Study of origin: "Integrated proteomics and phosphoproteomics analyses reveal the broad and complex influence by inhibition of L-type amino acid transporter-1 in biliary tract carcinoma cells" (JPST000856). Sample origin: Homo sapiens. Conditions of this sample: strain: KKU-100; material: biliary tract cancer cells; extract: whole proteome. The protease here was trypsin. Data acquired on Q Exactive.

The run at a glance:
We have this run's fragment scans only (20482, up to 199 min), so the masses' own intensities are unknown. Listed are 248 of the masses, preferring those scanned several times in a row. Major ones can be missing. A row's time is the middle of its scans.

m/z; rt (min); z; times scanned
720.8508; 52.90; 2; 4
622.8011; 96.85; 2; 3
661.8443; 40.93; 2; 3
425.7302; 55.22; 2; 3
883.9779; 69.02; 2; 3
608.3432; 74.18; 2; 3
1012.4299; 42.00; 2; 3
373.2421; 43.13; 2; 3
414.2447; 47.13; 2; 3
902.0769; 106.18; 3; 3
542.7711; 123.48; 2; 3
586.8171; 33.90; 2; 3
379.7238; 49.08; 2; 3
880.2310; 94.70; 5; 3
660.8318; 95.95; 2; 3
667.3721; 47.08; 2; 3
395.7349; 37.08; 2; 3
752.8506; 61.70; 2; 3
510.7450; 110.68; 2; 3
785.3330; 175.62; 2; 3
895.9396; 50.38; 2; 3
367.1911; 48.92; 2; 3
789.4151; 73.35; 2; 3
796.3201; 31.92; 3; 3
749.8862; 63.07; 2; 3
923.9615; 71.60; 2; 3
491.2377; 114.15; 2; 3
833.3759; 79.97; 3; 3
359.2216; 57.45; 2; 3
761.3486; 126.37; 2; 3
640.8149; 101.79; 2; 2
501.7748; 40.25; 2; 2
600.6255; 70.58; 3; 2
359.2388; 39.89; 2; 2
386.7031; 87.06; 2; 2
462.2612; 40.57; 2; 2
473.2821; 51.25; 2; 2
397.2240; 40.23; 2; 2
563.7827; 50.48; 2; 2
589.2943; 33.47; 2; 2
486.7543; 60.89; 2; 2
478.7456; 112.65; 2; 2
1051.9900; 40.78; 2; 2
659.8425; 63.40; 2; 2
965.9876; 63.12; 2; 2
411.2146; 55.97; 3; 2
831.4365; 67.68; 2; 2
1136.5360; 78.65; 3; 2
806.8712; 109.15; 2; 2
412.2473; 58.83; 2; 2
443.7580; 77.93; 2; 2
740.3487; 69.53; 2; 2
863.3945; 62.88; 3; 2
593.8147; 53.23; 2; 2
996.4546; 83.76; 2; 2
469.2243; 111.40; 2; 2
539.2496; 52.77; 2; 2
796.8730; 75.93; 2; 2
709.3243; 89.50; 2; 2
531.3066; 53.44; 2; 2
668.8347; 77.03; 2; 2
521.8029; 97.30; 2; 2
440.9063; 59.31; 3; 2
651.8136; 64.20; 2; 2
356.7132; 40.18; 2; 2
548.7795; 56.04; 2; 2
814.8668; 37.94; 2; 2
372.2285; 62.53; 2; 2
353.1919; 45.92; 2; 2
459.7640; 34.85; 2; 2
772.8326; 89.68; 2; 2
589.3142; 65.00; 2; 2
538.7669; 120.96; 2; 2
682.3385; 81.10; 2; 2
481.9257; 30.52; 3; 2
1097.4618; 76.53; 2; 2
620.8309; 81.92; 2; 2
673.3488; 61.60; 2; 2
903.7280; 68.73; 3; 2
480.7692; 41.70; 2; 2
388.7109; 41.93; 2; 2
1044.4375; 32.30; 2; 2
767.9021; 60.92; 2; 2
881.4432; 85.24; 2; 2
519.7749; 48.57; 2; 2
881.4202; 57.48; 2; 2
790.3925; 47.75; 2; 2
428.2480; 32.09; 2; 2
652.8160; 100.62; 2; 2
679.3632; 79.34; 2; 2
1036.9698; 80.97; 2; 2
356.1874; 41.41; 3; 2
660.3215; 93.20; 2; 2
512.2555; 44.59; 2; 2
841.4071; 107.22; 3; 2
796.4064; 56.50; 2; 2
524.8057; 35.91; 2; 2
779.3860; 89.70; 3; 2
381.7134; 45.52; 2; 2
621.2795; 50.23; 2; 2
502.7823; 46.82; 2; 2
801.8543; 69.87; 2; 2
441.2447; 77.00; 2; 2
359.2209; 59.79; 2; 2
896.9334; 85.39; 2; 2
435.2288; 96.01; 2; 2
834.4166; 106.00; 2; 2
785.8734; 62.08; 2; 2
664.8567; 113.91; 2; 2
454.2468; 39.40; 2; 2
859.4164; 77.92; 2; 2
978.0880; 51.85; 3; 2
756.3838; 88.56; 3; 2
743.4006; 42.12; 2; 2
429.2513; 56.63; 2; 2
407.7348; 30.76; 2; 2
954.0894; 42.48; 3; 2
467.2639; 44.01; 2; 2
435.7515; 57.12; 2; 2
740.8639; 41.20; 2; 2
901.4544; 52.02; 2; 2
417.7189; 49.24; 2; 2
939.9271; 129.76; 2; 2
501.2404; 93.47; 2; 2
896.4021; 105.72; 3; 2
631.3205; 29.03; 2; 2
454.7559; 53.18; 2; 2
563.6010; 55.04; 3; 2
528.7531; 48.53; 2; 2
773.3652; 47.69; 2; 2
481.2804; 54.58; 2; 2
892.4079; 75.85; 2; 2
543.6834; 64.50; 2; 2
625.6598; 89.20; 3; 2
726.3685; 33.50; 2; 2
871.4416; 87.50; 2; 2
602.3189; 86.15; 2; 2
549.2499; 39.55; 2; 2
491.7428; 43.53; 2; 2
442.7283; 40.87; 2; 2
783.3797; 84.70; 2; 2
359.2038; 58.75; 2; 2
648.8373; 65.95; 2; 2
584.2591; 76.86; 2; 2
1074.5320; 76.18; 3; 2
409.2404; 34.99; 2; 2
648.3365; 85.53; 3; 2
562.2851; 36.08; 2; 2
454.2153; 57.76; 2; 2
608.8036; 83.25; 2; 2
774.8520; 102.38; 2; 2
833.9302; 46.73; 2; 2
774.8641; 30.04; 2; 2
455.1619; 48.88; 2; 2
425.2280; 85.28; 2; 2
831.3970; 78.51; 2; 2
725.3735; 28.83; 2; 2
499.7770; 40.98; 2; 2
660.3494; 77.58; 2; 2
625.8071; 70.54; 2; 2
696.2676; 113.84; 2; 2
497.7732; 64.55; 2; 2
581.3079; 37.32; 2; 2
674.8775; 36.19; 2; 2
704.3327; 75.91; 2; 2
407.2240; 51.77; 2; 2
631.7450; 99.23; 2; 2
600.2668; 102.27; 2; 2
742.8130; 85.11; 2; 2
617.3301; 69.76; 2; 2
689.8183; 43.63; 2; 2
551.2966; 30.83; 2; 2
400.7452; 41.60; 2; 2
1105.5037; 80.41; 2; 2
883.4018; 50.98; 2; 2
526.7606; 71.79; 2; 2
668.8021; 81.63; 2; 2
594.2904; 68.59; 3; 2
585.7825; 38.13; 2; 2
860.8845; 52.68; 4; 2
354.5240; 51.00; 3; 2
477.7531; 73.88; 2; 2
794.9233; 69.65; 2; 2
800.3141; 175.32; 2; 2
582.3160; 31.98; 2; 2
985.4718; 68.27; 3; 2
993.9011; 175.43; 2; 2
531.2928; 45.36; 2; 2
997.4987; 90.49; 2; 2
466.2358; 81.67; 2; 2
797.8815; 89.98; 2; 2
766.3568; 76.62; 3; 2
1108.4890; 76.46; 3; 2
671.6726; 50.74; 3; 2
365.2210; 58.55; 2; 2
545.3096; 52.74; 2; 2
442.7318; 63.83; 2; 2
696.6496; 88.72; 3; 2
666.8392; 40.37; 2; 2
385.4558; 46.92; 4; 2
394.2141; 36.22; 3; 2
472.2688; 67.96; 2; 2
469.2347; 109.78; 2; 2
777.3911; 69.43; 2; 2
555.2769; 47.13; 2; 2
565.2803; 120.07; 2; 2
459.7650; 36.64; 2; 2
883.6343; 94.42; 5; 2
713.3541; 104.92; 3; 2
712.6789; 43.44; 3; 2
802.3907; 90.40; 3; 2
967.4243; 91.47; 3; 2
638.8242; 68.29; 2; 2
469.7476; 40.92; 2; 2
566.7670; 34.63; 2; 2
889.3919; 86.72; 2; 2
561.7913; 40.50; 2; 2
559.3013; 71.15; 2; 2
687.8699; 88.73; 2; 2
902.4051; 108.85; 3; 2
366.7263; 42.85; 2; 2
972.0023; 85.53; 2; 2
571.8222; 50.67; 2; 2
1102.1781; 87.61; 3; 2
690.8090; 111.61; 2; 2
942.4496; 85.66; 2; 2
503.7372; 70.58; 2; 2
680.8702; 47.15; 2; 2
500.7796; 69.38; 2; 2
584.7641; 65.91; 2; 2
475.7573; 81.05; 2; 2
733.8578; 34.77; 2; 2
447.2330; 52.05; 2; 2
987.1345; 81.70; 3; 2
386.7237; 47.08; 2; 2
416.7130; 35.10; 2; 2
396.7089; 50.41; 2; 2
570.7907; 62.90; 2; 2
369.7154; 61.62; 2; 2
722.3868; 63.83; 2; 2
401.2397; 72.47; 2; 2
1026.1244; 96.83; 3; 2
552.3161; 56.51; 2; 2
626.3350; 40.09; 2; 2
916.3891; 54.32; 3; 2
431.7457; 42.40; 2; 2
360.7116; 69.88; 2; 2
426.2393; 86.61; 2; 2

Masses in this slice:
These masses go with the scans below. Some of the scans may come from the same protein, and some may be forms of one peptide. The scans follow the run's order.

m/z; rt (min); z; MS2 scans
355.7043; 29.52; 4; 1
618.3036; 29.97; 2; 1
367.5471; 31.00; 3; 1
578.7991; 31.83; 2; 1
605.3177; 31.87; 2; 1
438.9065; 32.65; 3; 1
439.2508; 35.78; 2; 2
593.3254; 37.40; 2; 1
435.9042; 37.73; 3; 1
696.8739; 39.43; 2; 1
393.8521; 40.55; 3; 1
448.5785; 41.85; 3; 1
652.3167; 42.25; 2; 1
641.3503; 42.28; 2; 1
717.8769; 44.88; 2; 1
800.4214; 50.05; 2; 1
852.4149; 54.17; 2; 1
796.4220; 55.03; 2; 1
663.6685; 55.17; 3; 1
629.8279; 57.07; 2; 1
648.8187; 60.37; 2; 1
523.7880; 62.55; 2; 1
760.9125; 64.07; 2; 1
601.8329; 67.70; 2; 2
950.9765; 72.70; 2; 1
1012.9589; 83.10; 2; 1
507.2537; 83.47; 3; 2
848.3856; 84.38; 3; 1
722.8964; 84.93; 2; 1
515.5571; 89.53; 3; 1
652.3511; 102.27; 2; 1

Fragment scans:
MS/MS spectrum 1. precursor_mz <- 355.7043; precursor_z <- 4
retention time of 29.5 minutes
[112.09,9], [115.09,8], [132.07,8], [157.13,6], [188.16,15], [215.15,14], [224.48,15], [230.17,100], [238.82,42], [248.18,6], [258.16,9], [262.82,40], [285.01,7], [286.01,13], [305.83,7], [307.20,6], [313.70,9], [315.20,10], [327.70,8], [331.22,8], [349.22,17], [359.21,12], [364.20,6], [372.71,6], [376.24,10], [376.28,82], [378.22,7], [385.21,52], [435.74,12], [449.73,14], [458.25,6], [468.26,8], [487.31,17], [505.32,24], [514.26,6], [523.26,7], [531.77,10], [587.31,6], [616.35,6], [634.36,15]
First choice: [TMT6plex]-ERRDEEK[TMT6plex]
How sure: high
Alternative assignments: none
Protein: U4/U6.U5 small nuclear ribonucleoprotein 27 kDa protein (SNRNP27, Q8WVK2)
Peaks accounted for:
mz,ion
230.17,intact tag
376.28,y1+
385.21,b4-NH3++
262.82,b4+++
505.32,y2+
487.31,y2-H2O+
634.36,y3+
224.48,b3+++
449.73,b5-NH3++
359.21,b1+
258.16,b2++
112.09,Imm-R-NH3
327.70,b3-NH3++
331.22,a1+
305.83,b5+++
514.26,b6-NH3++
458.25,b5++
616.35,y3-H2O+

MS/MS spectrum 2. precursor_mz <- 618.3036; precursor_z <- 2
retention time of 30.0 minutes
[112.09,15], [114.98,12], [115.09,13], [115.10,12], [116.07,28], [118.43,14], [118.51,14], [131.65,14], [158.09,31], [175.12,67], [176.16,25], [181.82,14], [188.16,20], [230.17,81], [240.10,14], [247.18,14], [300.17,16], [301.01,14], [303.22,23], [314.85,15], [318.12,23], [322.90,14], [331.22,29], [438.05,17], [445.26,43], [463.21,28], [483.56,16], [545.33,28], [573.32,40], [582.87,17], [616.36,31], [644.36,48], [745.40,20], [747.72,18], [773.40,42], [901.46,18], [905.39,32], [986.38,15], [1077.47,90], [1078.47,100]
First choice: [TMT6plex]-TNQAEQC[Carbamidomethyl]R
How sure: very high
Alternative assignments: none
Protein: Signal recognition particle subunit SRP72 (SRP72, O76094)
Peaks accounted for:
mz,ion
230.17,intact tag
175.12,y1+
644.36,b4+
445.26,b2+
773.40,b5+
573.32,b3+
905.39,y7+
158.09,y1-NH3+
616.36,a4+
331.22,b1+
463.21,y3+
545.33,a3+
303.22,a1+
318.12,y2-NH3+
901.46,b6+
112.09,Imm-R-NH3

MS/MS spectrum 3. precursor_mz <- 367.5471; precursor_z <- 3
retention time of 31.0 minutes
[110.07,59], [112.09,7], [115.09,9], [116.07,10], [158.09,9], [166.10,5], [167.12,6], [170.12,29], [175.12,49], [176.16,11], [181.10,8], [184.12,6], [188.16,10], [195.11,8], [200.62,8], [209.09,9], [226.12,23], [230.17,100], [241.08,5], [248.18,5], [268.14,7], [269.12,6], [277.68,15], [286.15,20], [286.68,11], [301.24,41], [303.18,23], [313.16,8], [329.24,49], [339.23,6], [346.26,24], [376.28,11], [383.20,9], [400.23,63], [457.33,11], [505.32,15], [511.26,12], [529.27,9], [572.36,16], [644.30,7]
First choice: VK[TMT6plex]DEPQR
How sure: very high
Alternative assignments: none
Protein: Non-histone chromosomal protein HMG-17 (HMGN2, P05204) (or a close relative)
Peaks accounted for:
mz,ion
230.17,intact tag
400.23,y3+
175.12,y1+
303.18,y2+
286.15,y2-NH3+
572.36,b3+
277.68,b3-H2O++
511.26,y4-H2O+
457.33,b2+
286.68,b3++
158.09,y1-NH3+
529.27,y4+
383.20,y3-NH3+
200.62,y3++
644.30,y5+
112.09,Imm-R-NH3

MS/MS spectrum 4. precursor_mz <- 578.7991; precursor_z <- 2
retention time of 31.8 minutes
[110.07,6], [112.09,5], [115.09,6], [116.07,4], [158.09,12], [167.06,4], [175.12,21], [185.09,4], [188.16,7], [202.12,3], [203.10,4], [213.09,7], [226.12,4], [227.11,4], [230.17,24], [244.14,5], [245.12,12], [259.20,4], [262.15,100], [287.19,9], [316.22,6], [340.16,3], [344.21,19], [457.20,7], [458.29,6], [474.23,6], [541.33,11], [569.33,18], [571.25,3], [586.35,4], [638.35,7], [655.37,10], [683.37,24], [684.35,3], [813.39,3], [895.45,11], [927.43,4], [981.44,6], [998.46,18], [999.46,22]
First choice: [TMT6plex]-GGPQNPDSR
How sure: very high
Alternative assignments: none
Protein: Chondroitin sulfate glucuronyltransferase (CHPF2, Q9P2E5)
Peaks accounted for:
mz,ion
262.15,y2+
683.37,b5+
230.17,intact tag
175.12,y1+
344.21,b2+
569.33,b4+
245.12,y2-NH3+
158.09,y1-NH3+
541.33,a4+
895.45,b7+
655.37,a5+
287.19,b1+
457.20,y4-NH3+
213.09,int PD
474.23,y4+
316.22,a2+
112.09,Imm-R-NH3
244.14,y2-H2O+
226.12,int PQ
259.20,a1+
185.09,int PD-CO
571.25,y5-NH3+
340.16,int PQN
813.39,y7+

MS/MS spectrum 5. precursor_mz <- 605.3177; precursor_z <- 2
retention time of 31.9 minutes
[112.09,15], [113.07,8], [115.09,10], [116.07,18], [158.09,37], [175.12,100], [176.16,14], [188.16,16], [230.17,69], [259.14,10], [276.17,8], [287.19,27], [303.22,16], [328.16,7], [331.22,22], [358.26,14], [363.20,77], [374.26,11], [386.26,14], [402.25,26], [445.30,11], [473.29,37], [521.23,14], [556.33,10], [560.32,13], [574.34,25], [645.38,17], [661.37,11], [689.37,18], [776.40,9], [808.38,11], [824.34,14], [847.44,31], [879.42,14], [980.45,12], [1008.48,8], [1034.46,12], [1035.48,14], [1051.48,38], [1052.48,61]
First choice: [TMT6plex]-TAATASDSTR
How sure: very high
Alternative assignments: none
Protein: NEDD8-conjugating enzyme UBE2F (UBE2F, Q969M7)
Peaks accounted for:
mz,ion
175.12,y1+
363.20,y3+
230.17,intact tag
473.29,b3+
158.09,y1-NH3+
847.44,b7+
402.25,b2+
574.34,b4+
331.22,b1+
645.38,b5+
303.22,a1+
112.09,Imm-R-NH3
879.42,y9+
445.30,a3+
808.38,y8+
374.26,a2+
556.33,b4-H2O+
259.14,y2-NH3+
276.17,y2+
Likely also present: [TMT6plex]-GVSSESSGDR/2 at m/z 605.30, with b2+ 386.26, y5+ 521.23, b4+ 560.32, b5+ 689.37, b6+ 776.40, y8+ 824.34, b9+ 1035.48

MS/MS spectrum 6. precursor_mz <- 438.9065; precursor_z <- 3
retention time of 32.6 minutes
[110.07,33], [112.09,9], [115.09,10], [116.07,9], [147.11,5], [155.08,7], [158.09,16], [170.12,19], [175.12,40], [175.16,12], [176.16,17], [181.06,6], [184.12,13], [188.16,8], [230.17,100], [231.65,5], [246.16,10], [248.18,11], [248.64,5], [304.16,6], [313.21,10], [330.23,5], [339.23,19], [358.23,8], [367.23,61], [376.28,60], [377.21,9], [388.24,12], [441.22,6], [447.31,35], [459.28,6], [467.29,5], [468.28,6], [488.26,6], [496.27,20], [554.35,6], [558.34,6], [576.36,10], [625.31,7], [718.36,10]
First choice: [TMT6plex]-HEENEAK[TMT6plex]
How sure: very high
Alternative assignments: none
Protein: Early endosome antigen 1 (EEA1, Q15075)
Peaks accounted for:
mz,ion
230.17,intact tag
367.23,b1+
376.28,y1+
447.31,y2+
110.07,Imm-H
496.27,b2+
339.23,a1+
184.12,b1++
576.36,y3+
625.31,b3+
558.34,y3-H2O+
468.28,a2+
248.64,b2++

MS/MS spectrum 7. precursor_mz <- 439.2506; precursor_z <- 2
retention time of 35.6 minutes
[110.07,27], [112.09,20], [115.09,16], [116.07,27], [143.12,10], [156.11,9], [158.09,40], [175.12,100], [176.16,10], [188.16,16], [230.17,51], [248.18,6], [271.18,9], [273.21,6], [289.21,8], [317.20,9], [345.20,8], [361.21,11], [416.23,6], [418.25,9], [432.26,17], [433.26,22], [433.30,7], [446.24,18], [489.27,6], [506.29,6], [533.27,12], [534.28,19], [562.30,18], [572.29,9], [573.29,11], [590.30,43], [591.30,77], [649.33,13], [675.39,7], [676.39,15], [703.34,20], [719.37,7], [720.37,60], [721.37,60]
First choice: unassigned

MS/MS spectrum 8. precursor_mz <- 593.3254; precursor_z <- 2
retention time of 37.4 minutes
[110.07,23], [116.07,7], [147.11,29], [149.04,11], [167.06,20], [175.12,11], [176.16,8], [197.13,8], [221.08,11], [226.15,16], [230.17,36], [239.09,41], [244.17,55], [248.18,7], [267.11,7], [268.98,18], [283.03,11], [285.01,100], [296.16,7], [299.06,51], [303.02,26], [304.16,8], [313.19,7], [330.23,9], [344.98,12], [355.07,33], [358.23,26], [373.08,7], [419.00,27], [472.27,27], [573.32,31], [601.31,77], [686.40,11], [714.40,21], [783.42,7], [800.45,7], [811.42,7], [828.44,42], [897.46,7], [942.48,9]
First choice: unidentified

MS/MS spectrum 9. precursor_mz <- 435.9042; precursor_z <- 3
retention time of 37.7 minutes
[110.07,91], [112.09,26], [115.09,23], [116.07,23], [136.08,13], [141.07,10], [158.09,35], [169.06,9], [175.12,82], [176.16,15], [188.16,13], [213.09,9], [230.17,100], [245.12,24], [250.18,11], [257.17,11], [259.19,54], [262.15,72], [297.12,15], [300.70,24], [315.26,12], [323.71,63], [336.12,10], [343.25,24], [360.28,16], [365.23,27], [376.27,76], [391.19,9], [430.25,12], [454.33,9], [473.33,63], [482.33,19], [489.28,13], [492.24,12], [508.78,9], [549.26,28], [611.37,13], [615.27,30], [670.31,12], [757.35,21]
First choice: [TMT6plex]-LREQ[Deamidated]GTESR
How sure: high
Alternative assignments: none
Protein: Lamina-associated polypeptide 2, isoforms beta/gamma (TMPO, P42167)
Peaks accounted for:
mz,ion
230.17,intact tag
175.12,y1+
262.15,y2+
158.09,y1-NH3+
549.26,y5+
112.09,Imm-R-NH3
343.25,b1+
245.12,y2-NH3+
482.33,b2-NH3+
611.37,b3-NH3+
492.24,y4+
315.26,a1+
250.18,b2++
391.19,y3+

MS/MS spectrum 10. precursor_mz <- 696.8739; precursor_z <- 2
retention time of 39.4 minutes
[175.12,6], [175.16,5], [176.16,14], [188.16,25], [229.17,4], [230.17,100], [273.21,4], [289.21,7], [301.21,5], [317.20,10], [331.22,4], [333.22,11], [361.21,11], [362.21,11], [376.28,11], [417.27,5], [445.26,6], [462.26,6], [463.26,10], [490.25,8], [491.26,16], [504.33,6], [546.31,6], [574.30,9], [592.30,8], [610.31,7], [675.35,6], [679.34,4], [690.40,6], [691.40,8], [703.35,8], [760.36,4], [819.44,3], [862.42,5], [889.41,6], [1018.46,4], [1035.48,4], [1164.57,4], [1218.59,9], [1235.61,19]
First choice: [TMT6plex]-SQEEGEQK[TMT6plex]
How sure: very high
Alternative assignments: none
Protein: Thrombospondin type-1 domain-containing protein 4 (THSD4, Q6ZMP0)
Peaks accounted for:
mz,ion
230.17,intact tag
376.28,y1+
317.20,b1+
574.30,b3+
703.35,b4+
289.21,a1+
504.33,y2+
675.35,a4+
546.31,a3+
690.40,y4+
889.41,b6+
445.26,b2+
417.27,a2+
760.36,b5+
819.44,y5+

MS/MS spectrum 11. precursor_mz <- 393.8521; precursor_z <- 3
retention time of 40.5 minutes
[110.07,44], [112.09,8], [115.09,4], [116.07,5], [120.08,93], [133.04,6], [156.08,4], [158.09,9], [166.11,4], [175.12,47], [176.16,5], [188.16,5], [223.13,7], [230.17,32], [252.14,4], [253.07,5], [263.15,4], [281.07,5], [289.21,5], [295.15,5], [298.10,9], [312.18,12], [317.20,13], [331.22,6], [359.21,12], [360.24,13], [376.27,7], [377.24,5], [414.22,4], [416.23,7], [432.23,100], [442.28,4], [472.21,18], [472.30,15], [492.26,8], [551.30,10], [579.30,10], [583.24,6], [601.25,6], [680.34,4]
First choice: [TMT6plex]-SDFEC[Carbamidomethyl]HR
How sure: very high
Alternative assignments: none
Protein: Protein disulfide isomerase CRELD1 (CRELD1, Q96HD1)
Peaks accounted for:
mz,ion
432.23,b2+
120.08,Imm-F
175.12,y1+
110.07,Imm-H
230.17,intact tag
472.21,y3+
317.20,b1+
312.18,y2+
551.30,a3+
579.30,b3+
298.10,int C[Carbamidomethyl]H
158.09,y1-NH3+
112.09,Imm-R-NH3
601.25,y4+
583.24,y4-H2O+
133.04,Imm-C(cam)
295.15,y2-NH3+
289.21,a1+
414.22,b2-H2O+

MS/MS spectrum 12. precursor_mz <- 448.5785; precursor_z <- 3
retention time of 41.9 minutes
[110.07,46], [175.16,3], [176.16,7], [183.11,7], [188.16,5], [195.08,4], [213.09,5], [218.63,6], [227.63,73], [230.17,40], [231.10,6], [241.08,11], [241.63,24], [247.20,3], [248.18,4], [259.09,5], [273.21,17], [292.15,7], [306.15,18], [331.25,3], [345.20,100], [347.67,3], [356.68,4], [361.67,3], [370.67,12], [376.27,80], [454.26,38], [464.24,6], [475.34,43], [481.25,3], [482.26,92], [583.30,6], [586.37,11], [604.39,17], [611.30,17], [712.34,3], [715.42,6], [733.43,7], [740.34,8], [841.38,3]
First choice: [TMT6plex]-M[Oxidation]SFEDIK[TMT6plex]
How sure: very low
Alternative assignments: none
Protein: Cholesterol side-chain cleavage enzyme, mitochondrial (CYP11A1, P05108), if the peptide is right
Peaks accounted for:
mz,ion
376.27,y1+
230.17,intact tag
604.39,y3+
611.30,b3+
586.37,y3-H2O+
740.34,b4+
733.43,y4+
715.42,y4-H2O+
583.30,a3+
464.24,b2+

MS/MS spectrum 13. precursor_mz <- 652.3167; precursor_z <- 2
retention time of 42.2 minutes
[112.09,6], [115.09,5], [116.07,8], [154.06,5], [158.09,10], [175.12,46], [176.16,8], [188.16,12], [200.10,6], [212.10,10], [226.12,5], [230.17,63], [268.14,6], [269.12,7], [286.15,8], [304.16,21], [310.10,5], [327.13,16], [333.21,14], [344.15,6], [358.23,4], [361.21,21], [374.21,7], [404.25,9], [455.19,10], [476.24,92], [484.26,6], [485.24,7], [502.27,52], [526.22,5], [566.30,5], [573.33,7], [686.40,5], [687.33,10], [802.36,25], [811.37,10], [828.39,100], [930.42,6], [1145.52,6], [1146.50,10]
First choice: [TMT6plex]-MDPNDQAQR
How sure: very high
Alternative assignments: none
Protein: Engulfment and cell motility protein 2 (ELMO2, Q96JJ3)
Peaks accounted for:
mz,ion
828.39,y7+
476.24,b2+
230.17,intact tag
502.27,y4+
175.12,y1+
802.36,b5+
361.21,b1+
327.13,int DPN
333.21,a1+
158.09,y1-NH3+
811.37,y7-NH3+
455.19,int PNDQ
687.33,b4+
212.10,int PN
286.15,y2-NH3+
374.21,y3+
485.24,y4-NH3+
200.10,int QA
484.26,y4-H2O+
112.09,Imm-R-NH3
930.42,b6+
526.22,int PNDQA

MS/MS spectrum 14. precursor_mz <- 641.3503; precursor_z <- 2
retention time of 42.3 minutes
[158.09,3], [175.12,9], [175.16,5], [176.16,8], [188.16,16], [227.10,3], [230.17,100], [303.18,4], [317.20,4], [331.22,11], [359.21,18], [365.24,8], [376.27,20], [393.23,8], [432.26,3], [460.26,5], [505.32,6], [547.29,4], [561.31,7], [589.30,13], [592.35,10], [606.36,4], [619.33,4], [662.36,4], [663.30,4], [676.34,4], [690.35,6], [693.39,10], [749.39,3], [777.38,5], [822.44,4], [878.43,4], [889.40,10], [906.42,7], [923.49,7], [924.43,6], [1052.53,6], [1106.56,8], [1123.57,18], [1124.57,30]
First choice: [TMT6plex]-ETETSEK[TMT6plex]
How sure: high
Alternative assignments: none
Protein: Cyclin-dependent kinase 12 (CDK12, Q9NYV4)
Peaks accounted for:
mz,ion
230.17,intact tag
376.27,y1+
359.21,b1+
589.30,b3+
331.22,a1+
693.39,y4+
592.35,y3+
906.42,b6+
561.31,a3+
923.49,y6+
505.32,y2+
690.35,b4+
460.26,b2+
777.38,b5+
878.43,a6+
822.44,y5+
662.36,a4+
432.26,a2+
749.39,a5+

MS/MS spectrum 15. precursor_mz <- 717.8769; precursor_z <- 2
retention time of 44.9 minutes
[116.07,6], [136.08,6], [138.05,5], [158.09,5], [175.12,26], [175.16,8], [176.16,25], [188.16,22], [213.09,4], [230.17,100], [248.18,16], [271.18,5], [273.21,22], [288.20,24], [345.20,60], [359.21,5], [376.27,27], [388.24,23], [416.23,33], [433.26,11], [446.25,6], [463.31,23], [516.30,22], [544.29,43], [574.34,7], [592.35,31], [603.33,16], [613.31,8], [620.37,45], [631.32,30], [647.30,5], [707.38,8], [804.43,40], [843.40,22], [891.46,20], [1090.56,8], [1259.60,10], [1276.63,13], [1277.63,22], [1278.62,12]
First choice: [TMT6plex]-DAQSPDESK[TMT6plex]
How sure: very high
Alternative assignments: none
Protein: Sister chromatid cohesion protein PDS5 homolog A (PDS5A, Q29RF7)
Peaks accounted for:
mz,ion
230.17,intact tag
345.20,b1+
544.29,b3+
804.43,y5+
416.23,b2+
592.35,y3+
631.32,b4+
376.27,y1+
388.24,a2+
463.31,y2+
843.40,b6+
516.30,a3+
891.46,y6+
603.33,a4+
1090.56,y8+
613.31,b4-H2O+
707.38,y4+
574.34,y3-H2O+
213.09,int PD

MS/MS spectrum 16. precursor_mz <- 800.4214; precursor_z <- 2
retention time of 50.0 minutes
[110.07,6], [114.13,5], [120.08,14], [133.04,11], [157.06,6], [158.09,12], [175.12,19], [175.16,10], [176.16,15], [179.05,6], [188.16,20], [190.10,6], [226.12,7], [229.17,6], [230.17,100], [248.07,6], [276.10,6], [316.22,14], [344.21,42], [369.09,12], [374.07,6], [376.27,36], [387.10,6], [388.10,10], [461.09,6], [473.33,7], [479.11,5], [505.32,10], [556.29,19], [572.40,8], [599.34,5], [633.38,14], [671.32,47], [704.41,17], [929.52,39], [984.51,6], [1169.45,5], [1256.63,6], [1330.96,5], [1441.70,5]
First choice: [TMT6plex]-NPDDPQAQEK[TMT6plex]
How sure: very high
Alternative assignments: none
Protein: DnaJ homolog subfamily B member 11 (DNAJB11, Q9UBS4)
Peaks accounted for:
mz,ion
230.17,intact tag
671.32,b4+
344.21,b1+
929.52,y6+
376.27,y1+
556.29,b3+
704.41,y4+
633.38,y3+
316.22,a1+
505.32,y2+
226.12,int PQ
1256.63,y9+

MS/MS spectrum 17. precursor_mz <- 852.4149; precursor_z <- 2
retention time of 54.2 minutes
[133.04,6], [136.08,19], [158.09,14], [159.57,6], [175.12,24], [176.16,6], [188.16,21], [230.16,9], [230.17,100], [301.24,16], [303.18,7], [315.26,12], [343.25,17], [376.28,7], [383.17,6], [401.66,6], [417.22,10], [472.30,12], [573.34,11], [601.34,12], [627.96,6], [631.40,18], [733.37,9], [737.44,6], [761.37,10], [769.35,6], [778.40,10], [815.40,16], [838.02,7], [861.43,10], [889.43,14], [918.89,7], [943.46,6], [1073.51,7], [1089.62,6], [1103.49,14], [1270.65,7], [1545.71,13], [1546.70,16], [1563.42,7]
First choice: [TMT6plex]-LEEC[Carbamidomethyl]QPATENQR
How sure: very high
Alternative assignments: none
Protein: Rho GTPase-activating protein 23 (ARHGAP23, Q9P227)
Peaks accounted for:
mz,ion
230.17,intact tag
175.12,y1+
343.25,b1+
815.40,y7+
158.09,y1-NH3+
889.43,b5+
1103.49,y9+
315.26,a1+
601.34,b3+
472.30,b2+
573.34,a3+
761.37,b4+
861.43,a5+
417.22,y3+
733.37,a4+
303.18,y2+
943.46,y8+
133.04,Imm-C(cam)

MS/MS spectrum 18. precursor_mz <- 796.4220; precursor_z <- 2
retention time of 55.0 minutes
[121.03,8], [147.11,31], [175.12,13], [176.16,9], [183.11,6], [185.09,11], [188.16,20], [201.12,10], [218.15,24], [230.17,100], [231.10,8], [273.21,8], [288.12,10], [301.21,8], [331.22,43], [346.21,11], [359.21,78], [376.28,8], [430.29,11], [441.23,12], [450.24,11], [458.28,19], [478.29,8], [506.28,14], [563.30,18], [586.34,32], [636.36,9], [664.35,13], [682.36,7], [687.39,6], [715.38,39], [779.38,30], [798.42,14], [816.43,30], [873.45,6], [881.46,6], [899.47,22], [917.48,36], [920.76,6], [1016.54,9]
First choice: no peptide assigned

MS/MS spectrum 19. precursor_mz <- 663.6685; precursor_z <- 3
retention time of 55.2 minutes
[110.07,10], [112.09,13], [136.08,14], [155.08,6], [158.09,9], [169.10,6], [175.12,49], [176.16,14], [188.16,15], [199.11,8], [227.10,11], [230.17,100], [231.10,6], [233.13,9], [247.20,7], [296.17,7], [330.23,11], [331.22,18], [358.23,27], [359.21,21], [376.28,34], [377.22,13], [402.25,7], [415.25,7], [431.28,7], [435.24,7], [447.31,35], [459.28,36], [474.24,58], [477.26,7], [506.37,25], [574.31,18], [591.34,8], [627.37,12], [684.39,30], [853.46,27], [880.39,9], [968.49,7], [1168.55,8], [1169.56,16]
First choice: [TMT6plex]-QTPAGPETEEEPYRR
How sure: high
Alternative assignments: none
Protein: Metaxin-1 (MTX1, Q13505)
Peaks accounted for:
mz,ion
230.17,intact tag
175.12,y1+
459.28,b2+
684.39,b5+
358.23,b1+
331.22,y2+
574.31,y4-NH3+
136.08,Imm-Y
112.09,Imm-R-NH3
627.37,b4+
330.23,a1+
158.09,y1-NH3+
591.34,y4+
477.26,y3-NH3+
296.17,y4++
431.28,a2+

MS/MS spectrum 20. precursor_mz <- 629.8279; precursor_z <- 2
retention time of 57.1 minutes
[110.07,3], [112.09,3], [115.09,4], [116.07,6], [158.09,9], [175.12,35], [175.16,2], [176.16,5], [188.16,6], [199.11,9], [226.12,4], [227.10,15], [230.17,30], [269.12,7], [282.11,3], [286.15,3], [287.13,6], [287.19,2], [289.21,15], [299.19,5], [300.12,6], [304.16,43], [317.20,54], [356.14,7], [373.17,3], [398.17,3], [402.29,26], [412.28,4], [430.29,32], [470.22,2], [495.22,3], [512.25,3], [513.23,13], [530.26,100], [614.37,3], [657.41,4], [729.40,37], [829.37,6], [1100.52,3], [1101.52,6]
First choice: [TMT6plex]-SIPSDPEER
How sure: very high
Alternative assignments: none
Protein: Chromodomain-helicase-DNA-binding protein 1 (CHD1, O14646)
Peaks accounted for:
mz,ion
530.26,y4+
317.20,b1+
304.16,y2+
729.40,b5+
175.12,y1+
430.29,b2+
230.17,intact tag
402.29,a2+
227.10,int PE
289.21,a1+
513.23,y4-NH3+
199.11,int PE-CO
158.09,y1-NH3+
356.14,int PEE
300.12,int PSD
287.13,y2-NH3+
829.37,y7+
412.28,b2-H2O+
112.09,Imm-R-NH3
614.37,b4+
282.11,int PSD-H2O
286.15,y2-H2O+
512.25,y4-H2O+

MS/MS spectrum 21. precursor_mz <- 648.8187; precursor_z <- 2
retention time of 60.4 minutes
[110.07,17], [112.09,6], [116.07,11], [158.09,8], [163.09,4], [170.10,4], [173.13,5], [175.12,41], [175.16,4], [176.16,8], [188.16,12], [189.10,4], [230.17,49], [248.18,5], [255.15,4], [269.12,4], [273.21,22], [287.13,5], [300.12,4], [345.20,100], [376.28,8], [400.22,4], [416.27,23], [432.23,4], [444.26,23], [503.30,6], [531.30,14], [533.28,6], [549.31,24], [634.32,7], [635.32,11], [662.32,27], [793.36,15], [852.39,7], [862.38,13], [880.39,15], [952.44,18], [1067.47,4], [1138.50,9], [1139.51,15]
First choice: [TMT6plex]-DSTEMSLER
How sure: very high
Alternative assignments: none
Protein: Zinc finger protein 629 (ZNF629, Q9UEG4)
Peaks accounted for:
mz,ion
345.20,b1+
230.17,intact tag
175.12,y1+
662.32,b4+
952.44,y8+
880.39,b6+
793.36,b5+
862.38,b6-H2O+
635.32,y5+
158.09,y1-NH3+
634.32,a4+
852.39,a6+
533.28,b3+
112.09,Imm-R-NH3
287.13,y2-NH3+
400.22,y3-NH3+
432.23,b2+

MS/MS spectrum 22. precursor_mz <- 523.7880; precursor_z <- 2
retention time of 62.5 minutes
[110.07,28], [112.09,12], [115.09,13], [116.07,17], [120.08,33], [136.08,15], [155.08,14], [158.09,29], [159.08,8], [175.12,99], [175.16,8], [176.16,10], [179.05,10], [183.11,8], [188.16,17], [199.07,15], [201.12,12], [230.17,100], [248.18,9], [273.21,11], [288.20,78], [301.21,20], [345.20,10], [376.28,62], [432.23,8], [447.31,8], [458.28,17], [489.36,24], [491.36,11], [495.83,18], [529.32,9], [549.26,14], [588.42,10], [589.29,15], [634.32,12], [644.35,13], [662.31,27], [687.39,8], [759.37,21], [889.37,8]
First choice: [TMT6plex]-ALDDDIR
How sure: moderate
Alternative assignments: none
Protein: LIX1-like protein (LIX1L, Q8IVB5), if the peptide is right
Peaks accounted for:
mz,ion
230.17,intact tag
175.12,y1+
288.20,y2+
158.09,y1-NH3+
759.37,b5+
301.21,b1+
644.35,b4+
112.09,Imm-R-NH3
273.21,a1+
529.32,b3+

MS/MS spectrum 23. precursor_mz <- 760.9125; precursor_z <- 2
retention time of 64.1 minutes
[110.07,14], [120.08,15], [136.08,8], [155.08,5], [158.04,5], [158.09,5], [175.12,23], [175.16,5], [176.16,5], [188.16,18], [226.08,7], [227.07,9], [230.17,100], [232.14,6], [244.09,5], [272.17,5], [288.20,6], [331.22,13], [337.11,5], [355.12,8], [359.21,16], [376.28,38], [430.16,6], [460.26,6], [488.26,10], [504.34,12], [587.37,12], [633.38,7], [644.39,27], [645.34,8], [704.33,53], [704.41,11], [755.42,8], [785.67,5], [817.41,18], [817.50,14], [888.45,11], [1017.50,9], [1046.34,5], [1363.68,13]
First choice: [TMT6plex]-EETDIAEQK[TMT6plex]
How sure: very high
Alternative assignments: none
Protein: CREB-binding protein (CREBBP, Q92793)
Peaks accounted for:
mz,ion
230.17,intact tag
704.33,b4+
376.28,y1+
817.41,b5+
359.21,b1+
817.50,y5+
331.22,a1+
504.34,y2+
704.41,y4+
888.45,b6+
488.26,b2+
1017.50,b7+
633.38,y3+
460.26,a2+

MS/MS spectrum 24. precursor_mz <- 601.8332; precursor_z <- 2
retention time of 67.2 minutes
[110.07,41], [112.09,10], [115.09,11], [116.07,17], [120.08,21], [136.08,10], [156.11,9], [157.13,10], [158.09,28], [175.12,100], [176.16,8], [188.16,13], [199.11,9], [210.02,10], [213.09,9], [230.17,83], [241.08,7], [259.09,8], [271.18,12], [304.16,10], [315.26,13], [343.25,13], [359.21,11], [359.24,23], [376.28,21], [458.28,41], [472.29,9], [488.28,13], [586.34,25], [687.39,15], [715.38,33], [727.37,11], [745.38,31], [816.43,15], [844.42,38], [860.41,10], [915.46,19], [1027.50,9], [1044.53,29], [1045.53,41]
First choice: [TMT6plex]-LDQEEALR
How sure: very high
Alternative assignments: none
Protein: Ankyrin repeat domain-containing protein 50 (ANKRD50, Q9ULJ7)
Peaks accounted for:
mz,ion
175.12,y1+
230.17,intact tag
458.28,b2+
844.42,b5+
715.38,b4+
745.38,y6+
158.09,y1-NH3+
586.34,b3+
359.24,y3+
915.46,b6+
816.43,a5+
687.39,a4+
343.25,b1+
315.26,a1+
488.28,y4+
271.18,y2-NH3+
727.37,y6-H2O+
860.41,y7+
112.09,Imm-R-NH3
259.09,int EE
241.08,int EE-H2O

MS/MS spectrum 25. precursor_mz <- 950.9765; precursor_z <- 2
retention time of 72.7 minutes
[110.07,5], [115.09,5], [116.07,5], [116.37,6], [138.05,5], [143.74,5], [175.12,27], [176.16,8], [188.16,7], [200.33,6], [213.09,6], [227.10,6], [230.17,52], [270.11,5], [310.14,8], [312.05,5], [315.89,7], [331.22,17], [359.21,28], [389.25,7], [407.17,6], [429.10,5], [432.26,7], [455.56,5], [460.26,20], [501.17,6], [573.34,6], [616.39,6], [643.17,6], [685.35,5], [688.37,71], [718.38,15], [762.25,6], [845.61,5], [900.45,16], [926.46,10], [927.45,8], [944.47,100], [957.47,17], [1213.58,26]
First choice: [TMT6plex]-ETLDPGDPETNNTIR
How sure: very high
Alternative assignments: none
Protein: Pre-mRNA-processing factor 39 (PRPF39, Q86UA1)
Peaks accounted for:
mz,ion
944.47,y8+
688.37,b4+
230.17,intact tag
359.21,b1+
175.12,y1+
1213.58,y11+
460.26,b2+
957.47,b7+
331.22,a1+
718.38,y6+
926.46,y8-H2O+
927.45,y8-NH3+
432.26,a2+
389.25,y3+
573.34,b3+
213.09,int DP
227.10,int PE
270.11,int DPG

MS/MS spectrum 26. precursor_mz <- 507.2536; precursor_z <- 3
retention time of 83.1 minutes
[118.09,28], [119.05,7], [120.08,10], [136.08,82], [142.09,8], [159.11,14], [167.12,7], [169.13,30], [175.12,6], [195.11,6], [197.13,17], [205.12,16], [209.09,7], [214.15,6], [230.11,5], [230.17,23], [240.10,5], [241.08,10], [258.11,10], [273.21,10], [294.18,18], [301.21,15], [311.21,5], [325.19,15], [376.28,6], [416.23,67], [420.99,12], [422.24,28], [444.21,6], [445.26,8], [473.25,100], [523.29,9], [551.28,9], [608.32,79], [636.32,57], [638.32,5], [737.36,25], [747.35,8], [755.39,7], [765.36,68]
First choice: [TMT6plex]-ADGYEPPVQESV
How sure: very high
Alternative assignments: none
Protein: Small ribosomal subunit protein eS1 (RPS3A, P61247)
Peaks accounted for:
mz,ion
473.25,b3+
136.08,Imm-Y
608.32,a4+
765.36,b5+
416.23,b2+
636.32,b4+
169.13,int PV-CO
118.09,y1+
422.24,int PPVQ
737.36,a5+
230.17,intact tag
294.18,int PPV
197.13,int PV
205.12,y2+
301.21,b1+
325.19,int PVQ
258.11,int QE
273.21,a1+
551.28,int PPVQE
747.35,b5-H2O+
445.26,a3+
167.12,int PP-CO
755.39,y7+
195.11,int PP
444.21,y4-H2O+
240.10,int QE-H2O
638.32,int PPVQES
230.11,int QE-CO

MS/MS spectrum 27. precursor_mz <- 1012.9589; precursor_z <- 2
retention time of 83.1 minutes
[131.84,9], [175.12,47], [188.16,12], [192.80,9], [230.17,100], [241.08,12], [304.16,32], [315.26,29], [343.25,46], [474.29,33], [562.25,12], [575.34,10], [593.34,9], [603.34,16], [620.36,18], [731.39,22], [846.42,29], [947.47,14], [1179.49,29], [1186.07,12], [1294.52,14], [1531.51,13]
First choice: [TMT6plex]-LMEQDTC[Carbamidomethyl]NLEEEER
How sure: very high
Alternative assignments: none
Protein: Structural maintenance of chromosomes protein 5 (SMC5, Q8IY18)
Peaks accounted for:
mz,ion
230.17,intact tag
175.12,y1+
343.25,b1+
474.29,b2+
304.16,y2+
1179.49,y9+
315.26,a1+
846.42,b5+
731.39,b4+
603.34,b3+
947.47,b6+
1294.52,y10+
562.25,y4+
575.34,a3+

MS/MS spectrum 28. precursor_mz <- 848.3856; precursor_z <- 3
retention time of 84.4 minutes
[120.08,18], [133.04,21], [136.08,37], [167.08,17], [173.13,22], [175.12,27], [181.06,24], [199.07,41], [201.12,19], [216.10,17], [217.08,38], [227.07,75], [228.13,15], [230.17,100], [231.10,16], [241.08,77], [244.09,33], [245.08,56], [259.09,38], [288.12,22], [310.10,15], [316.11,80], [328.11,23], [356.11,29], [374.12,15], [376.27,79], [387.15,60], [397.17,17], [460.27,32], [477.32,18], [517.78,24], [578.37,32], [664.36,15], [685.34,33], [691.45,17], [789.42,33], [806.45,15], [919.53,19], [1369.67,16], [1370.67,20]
First choice: EDEEESLNEVGYDDIGGC[Carbamidomethyl]RK[TMT6plex]
How sure: high
Alternative assignments: none
Protein: Transitional endoplasmic reticulum ATPase (VCP, P55072)
Peaks accounted for:
mz,ion
230.17,intact tag
376.27,y1+
227.07,b2-H2O+
245.08,b2+
217.08,a2+
136.08,Imm-Y
685.34,y10++
789.42,y5-NH3+
460.27,y6++
356.11,b3-H2O+
517.78,y7++
133.04,Imm-C(cam)
1370.67,y10+ isotope
919.53,y6+
1369.67,y10+
374.12,b3+
806.45,y5+
228.13,int IGG

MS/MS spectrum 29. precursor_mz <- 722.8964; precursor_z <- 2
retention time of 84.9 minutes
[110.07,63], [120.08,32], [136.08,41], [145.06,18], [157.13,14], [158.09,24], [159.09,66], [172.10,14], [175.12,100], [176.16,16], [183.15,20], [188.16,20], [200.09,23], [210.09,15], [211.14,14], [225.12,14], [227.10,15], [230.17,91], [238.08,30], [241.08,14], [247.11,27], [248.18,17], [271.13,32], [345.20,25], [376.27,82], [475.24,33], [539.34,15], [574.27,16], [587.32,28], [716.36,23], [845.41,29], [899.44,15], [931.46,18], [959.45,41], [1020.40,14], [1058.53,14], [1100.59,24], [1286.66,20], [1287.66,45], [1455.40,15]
First choice: [TMT6plex]-DLEEENVVLR
How sure: very high
Alternative assignments: none
Protein: Trafficking kinesin-binding protein 1 (TRAK1, Q9UPV9)
Peaks accounted for:
mz,ion
175.12,y1+
230.17,intact tag
959.45,b6+
845.41,b5+
587.32,b3+
345.20,b1+
1100.59,y9+
158.09,y1-NH3+
716.36,b4+
931.46,a6+
1058.53,b7+

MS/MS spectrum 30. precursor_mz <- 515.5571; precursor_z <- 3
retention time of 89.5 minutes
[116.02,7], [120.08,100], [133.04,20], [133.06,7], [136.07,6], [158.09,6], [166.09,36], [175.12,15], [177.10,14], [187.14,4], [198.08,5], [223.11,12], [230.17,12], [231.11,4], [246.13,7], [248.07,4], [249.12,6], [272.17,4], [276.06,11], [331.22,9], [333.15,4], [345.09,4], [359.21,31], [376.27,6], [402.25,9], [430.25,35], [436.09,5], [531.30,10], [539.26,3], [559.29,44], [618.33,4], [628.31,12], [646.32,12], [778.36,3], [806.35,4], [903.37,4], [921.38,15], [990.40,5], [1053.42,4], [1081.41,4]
First choice: [TMT6plex]-EAESC[Carbamidomethyl]DC[Carbamidomethyl]LQGF
How sure: very high
Alternative assignments: none
Protein: Tubulin beta-4B chain (TUBB4B, P68371) (or a close relative)
Peaks accounted for:
mz,ion
120.08,Imm-F
559.29,b3+
166.09,y1+
430.25,b2+
359.21,b1+
133.04,Imm-C(cam)
921.38,b6+
230.17,intact tag
223.11,y2+
628.31,b4-H2O+
646.32,b4+
276.06,int C[Carbamidomethyl]D
531.30,a3+
402.25,a2+
331.22,a1+
436.09,int C[Carbamidomethyl]DC[Carbamidomethyl]
248.07,int SC[Carbamidomethyl]
903.37,b6-H2O+
1053.42,a7+
618.33,a4+
1081.41,b7+
333.15,y3-H2O+
806.35,b5+
778.36,a5+

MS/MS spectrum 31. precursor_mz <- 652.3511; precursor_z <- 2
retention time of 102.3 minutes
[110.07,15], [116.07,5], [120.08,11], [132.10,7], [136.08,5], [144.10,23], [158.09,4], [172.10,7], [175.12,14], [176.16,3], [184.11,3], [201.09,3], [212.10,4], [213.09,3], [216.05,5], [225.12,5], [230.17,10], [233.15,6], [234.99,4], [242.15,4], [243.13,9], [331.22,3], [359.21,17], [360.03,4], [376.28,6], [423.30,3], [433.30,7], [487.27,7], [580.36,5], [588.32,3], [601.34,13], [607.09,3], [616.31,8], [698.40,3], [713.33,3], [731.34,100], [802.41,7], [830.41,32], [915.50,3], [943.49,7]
First choice: [TMT6plex]-EQEDVLQTL
How sure: very high
Alternative assignments: none
Protein: Interferon gamma receptor 2 (IFNGR2, P38484)
Peaks accounted for:
mz,ion
731.34,b4+
830.41,b5+
359.21,b1+
230.17,intact tag
616.31,b3+
487.27,b2+
802.41,a5+
132.10,y1+
943.49,b6+
233.15,y2+
242.15,int LQ
713.33,b4-H2O+
331.22,a1+
588.32,a3+
915.50,a6+

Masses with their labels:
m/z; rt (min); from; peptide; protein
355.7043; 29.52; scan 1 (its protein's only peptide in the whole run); [TMT6plex]-ERRDEEK[TMT6plex]; SNRNP27 (rests on one peptide)
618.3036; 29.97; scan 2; [TMT6plex]-TNQAEQC[Carbamidomethyl]R; SRP72
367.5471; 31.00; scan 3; VK[TMT6plex]DEPQR; HMGN2 (or a close relative)
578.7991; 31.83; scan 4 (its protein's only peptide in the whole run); [TMT6plex]-GGPQNPDSR; CHPF2 (rests on one peptide)
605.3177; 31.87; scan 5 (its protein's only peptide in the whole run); [TMT6plex]-TAATASDSTR; UBE2F (rests on one peptide)
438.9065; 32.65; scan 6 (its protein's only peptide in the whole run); [TMT6plex]-HEENEAK[TMT6plex]; EEA1 (rests on one peptide)
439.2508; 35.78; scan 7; unassigned; -
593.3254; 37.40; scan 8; unassigned; -
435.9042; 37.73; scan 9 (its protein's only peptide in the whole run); [TMT6plex]-LREQ[Deamidated]GTESR; TMPO (rests on one peptide)
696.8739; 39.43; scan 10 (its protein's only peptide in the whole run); [TMT6plex]-SQEEGEQK[TMT6plex]; THSD4 (rests on one peptide)
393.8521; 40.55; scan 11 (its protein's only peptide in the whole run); [TMT6plex]-SDFEC[Carbamidomethyl]HR; CRELD1 (rests on one peptide)
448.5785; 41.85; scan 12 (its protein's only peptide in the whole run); [TMT6plex]-M[Oxidation]SFEDIK[TMT6plex] (only a guess); CYP11A1, if the peptide is right (rests on one peptide)
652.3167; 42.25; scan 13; [TMT6plex]-MDPNDQAQR; ELMO2
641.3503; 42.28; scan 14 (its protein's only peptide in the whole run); [TMT6plex]-ETETSEK[TMT6plex]; CDK12 (rests on one peptide)
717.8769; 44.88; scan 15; [TMT6plex]-DAQSPDESK[TMT6plex]; PDS5A
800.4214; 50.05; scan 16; [TMT6plex]-NPDDPQAQEK[TMT6plex]; DNAJB11
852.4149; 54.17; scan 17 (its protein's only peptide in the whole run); [TMT6plex]-LEEC[Carbamidomethyl]QPATENQR; ARHGAP23 (rests on one peptide)
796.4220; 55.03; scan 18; unassigned; -
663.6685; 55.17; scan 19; [TMT6plex]-QTPAGPETEEEPYRR; MTX1
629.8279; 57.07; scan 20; [TMT6plex]-SIPSDPEER; CHD1
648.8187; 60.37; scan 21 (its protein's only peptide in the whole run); [TMT6plex]-DSTEMSLER; ZNF629 (rests on one peptide)
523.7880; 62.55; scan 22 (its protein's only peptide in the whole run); [TMT6plex]-ALDDDIR (uncertain); LIX1L, if the peptide is right (rests on one peptide)
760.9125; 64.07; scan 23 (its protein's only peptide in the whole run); [TMT6plex]-EETDIAEQK[TMT6plex]; CREBBP (rests on one peptide)
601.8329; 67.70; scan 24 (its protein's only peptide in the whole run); [TMT6plex]-LDQEEALR; ANKRD50 (rests on one peptide)
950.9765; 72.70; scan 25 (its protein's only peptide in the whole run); [TMT6plex]-ETLDPGDPETNNTIR; PRPF39 (rests on one peptide)
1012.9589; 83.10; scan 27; [TMT6plex]-LMEQDTC[Carbamidomethyl]NLEEEER; SMC5
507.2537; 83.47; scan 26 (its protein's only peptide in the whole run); [TMT6plex]-ADGYEPPVQESV; RPS3A (rests on one peptide)
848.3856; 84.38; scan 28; EDEEESLNEVGYDDIGGC[Carbamidomethyl]RK[TMT6plex]; VCP
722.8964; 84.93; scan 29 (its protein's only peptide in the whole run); [TMT6plex]-DLEEENVVLR; TRAK1 (rests on one peptide)
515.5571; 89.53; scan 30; [TMT6plex]-EAESC[Carbamidomethyl]DC[Carbamidomethyl]LQGF; TUBB4B (or a close relative)
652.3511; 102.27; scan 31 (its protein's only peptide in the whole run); [TMT6plex]-EQEDVLQTL; IFNGR2 (rests on one peptide)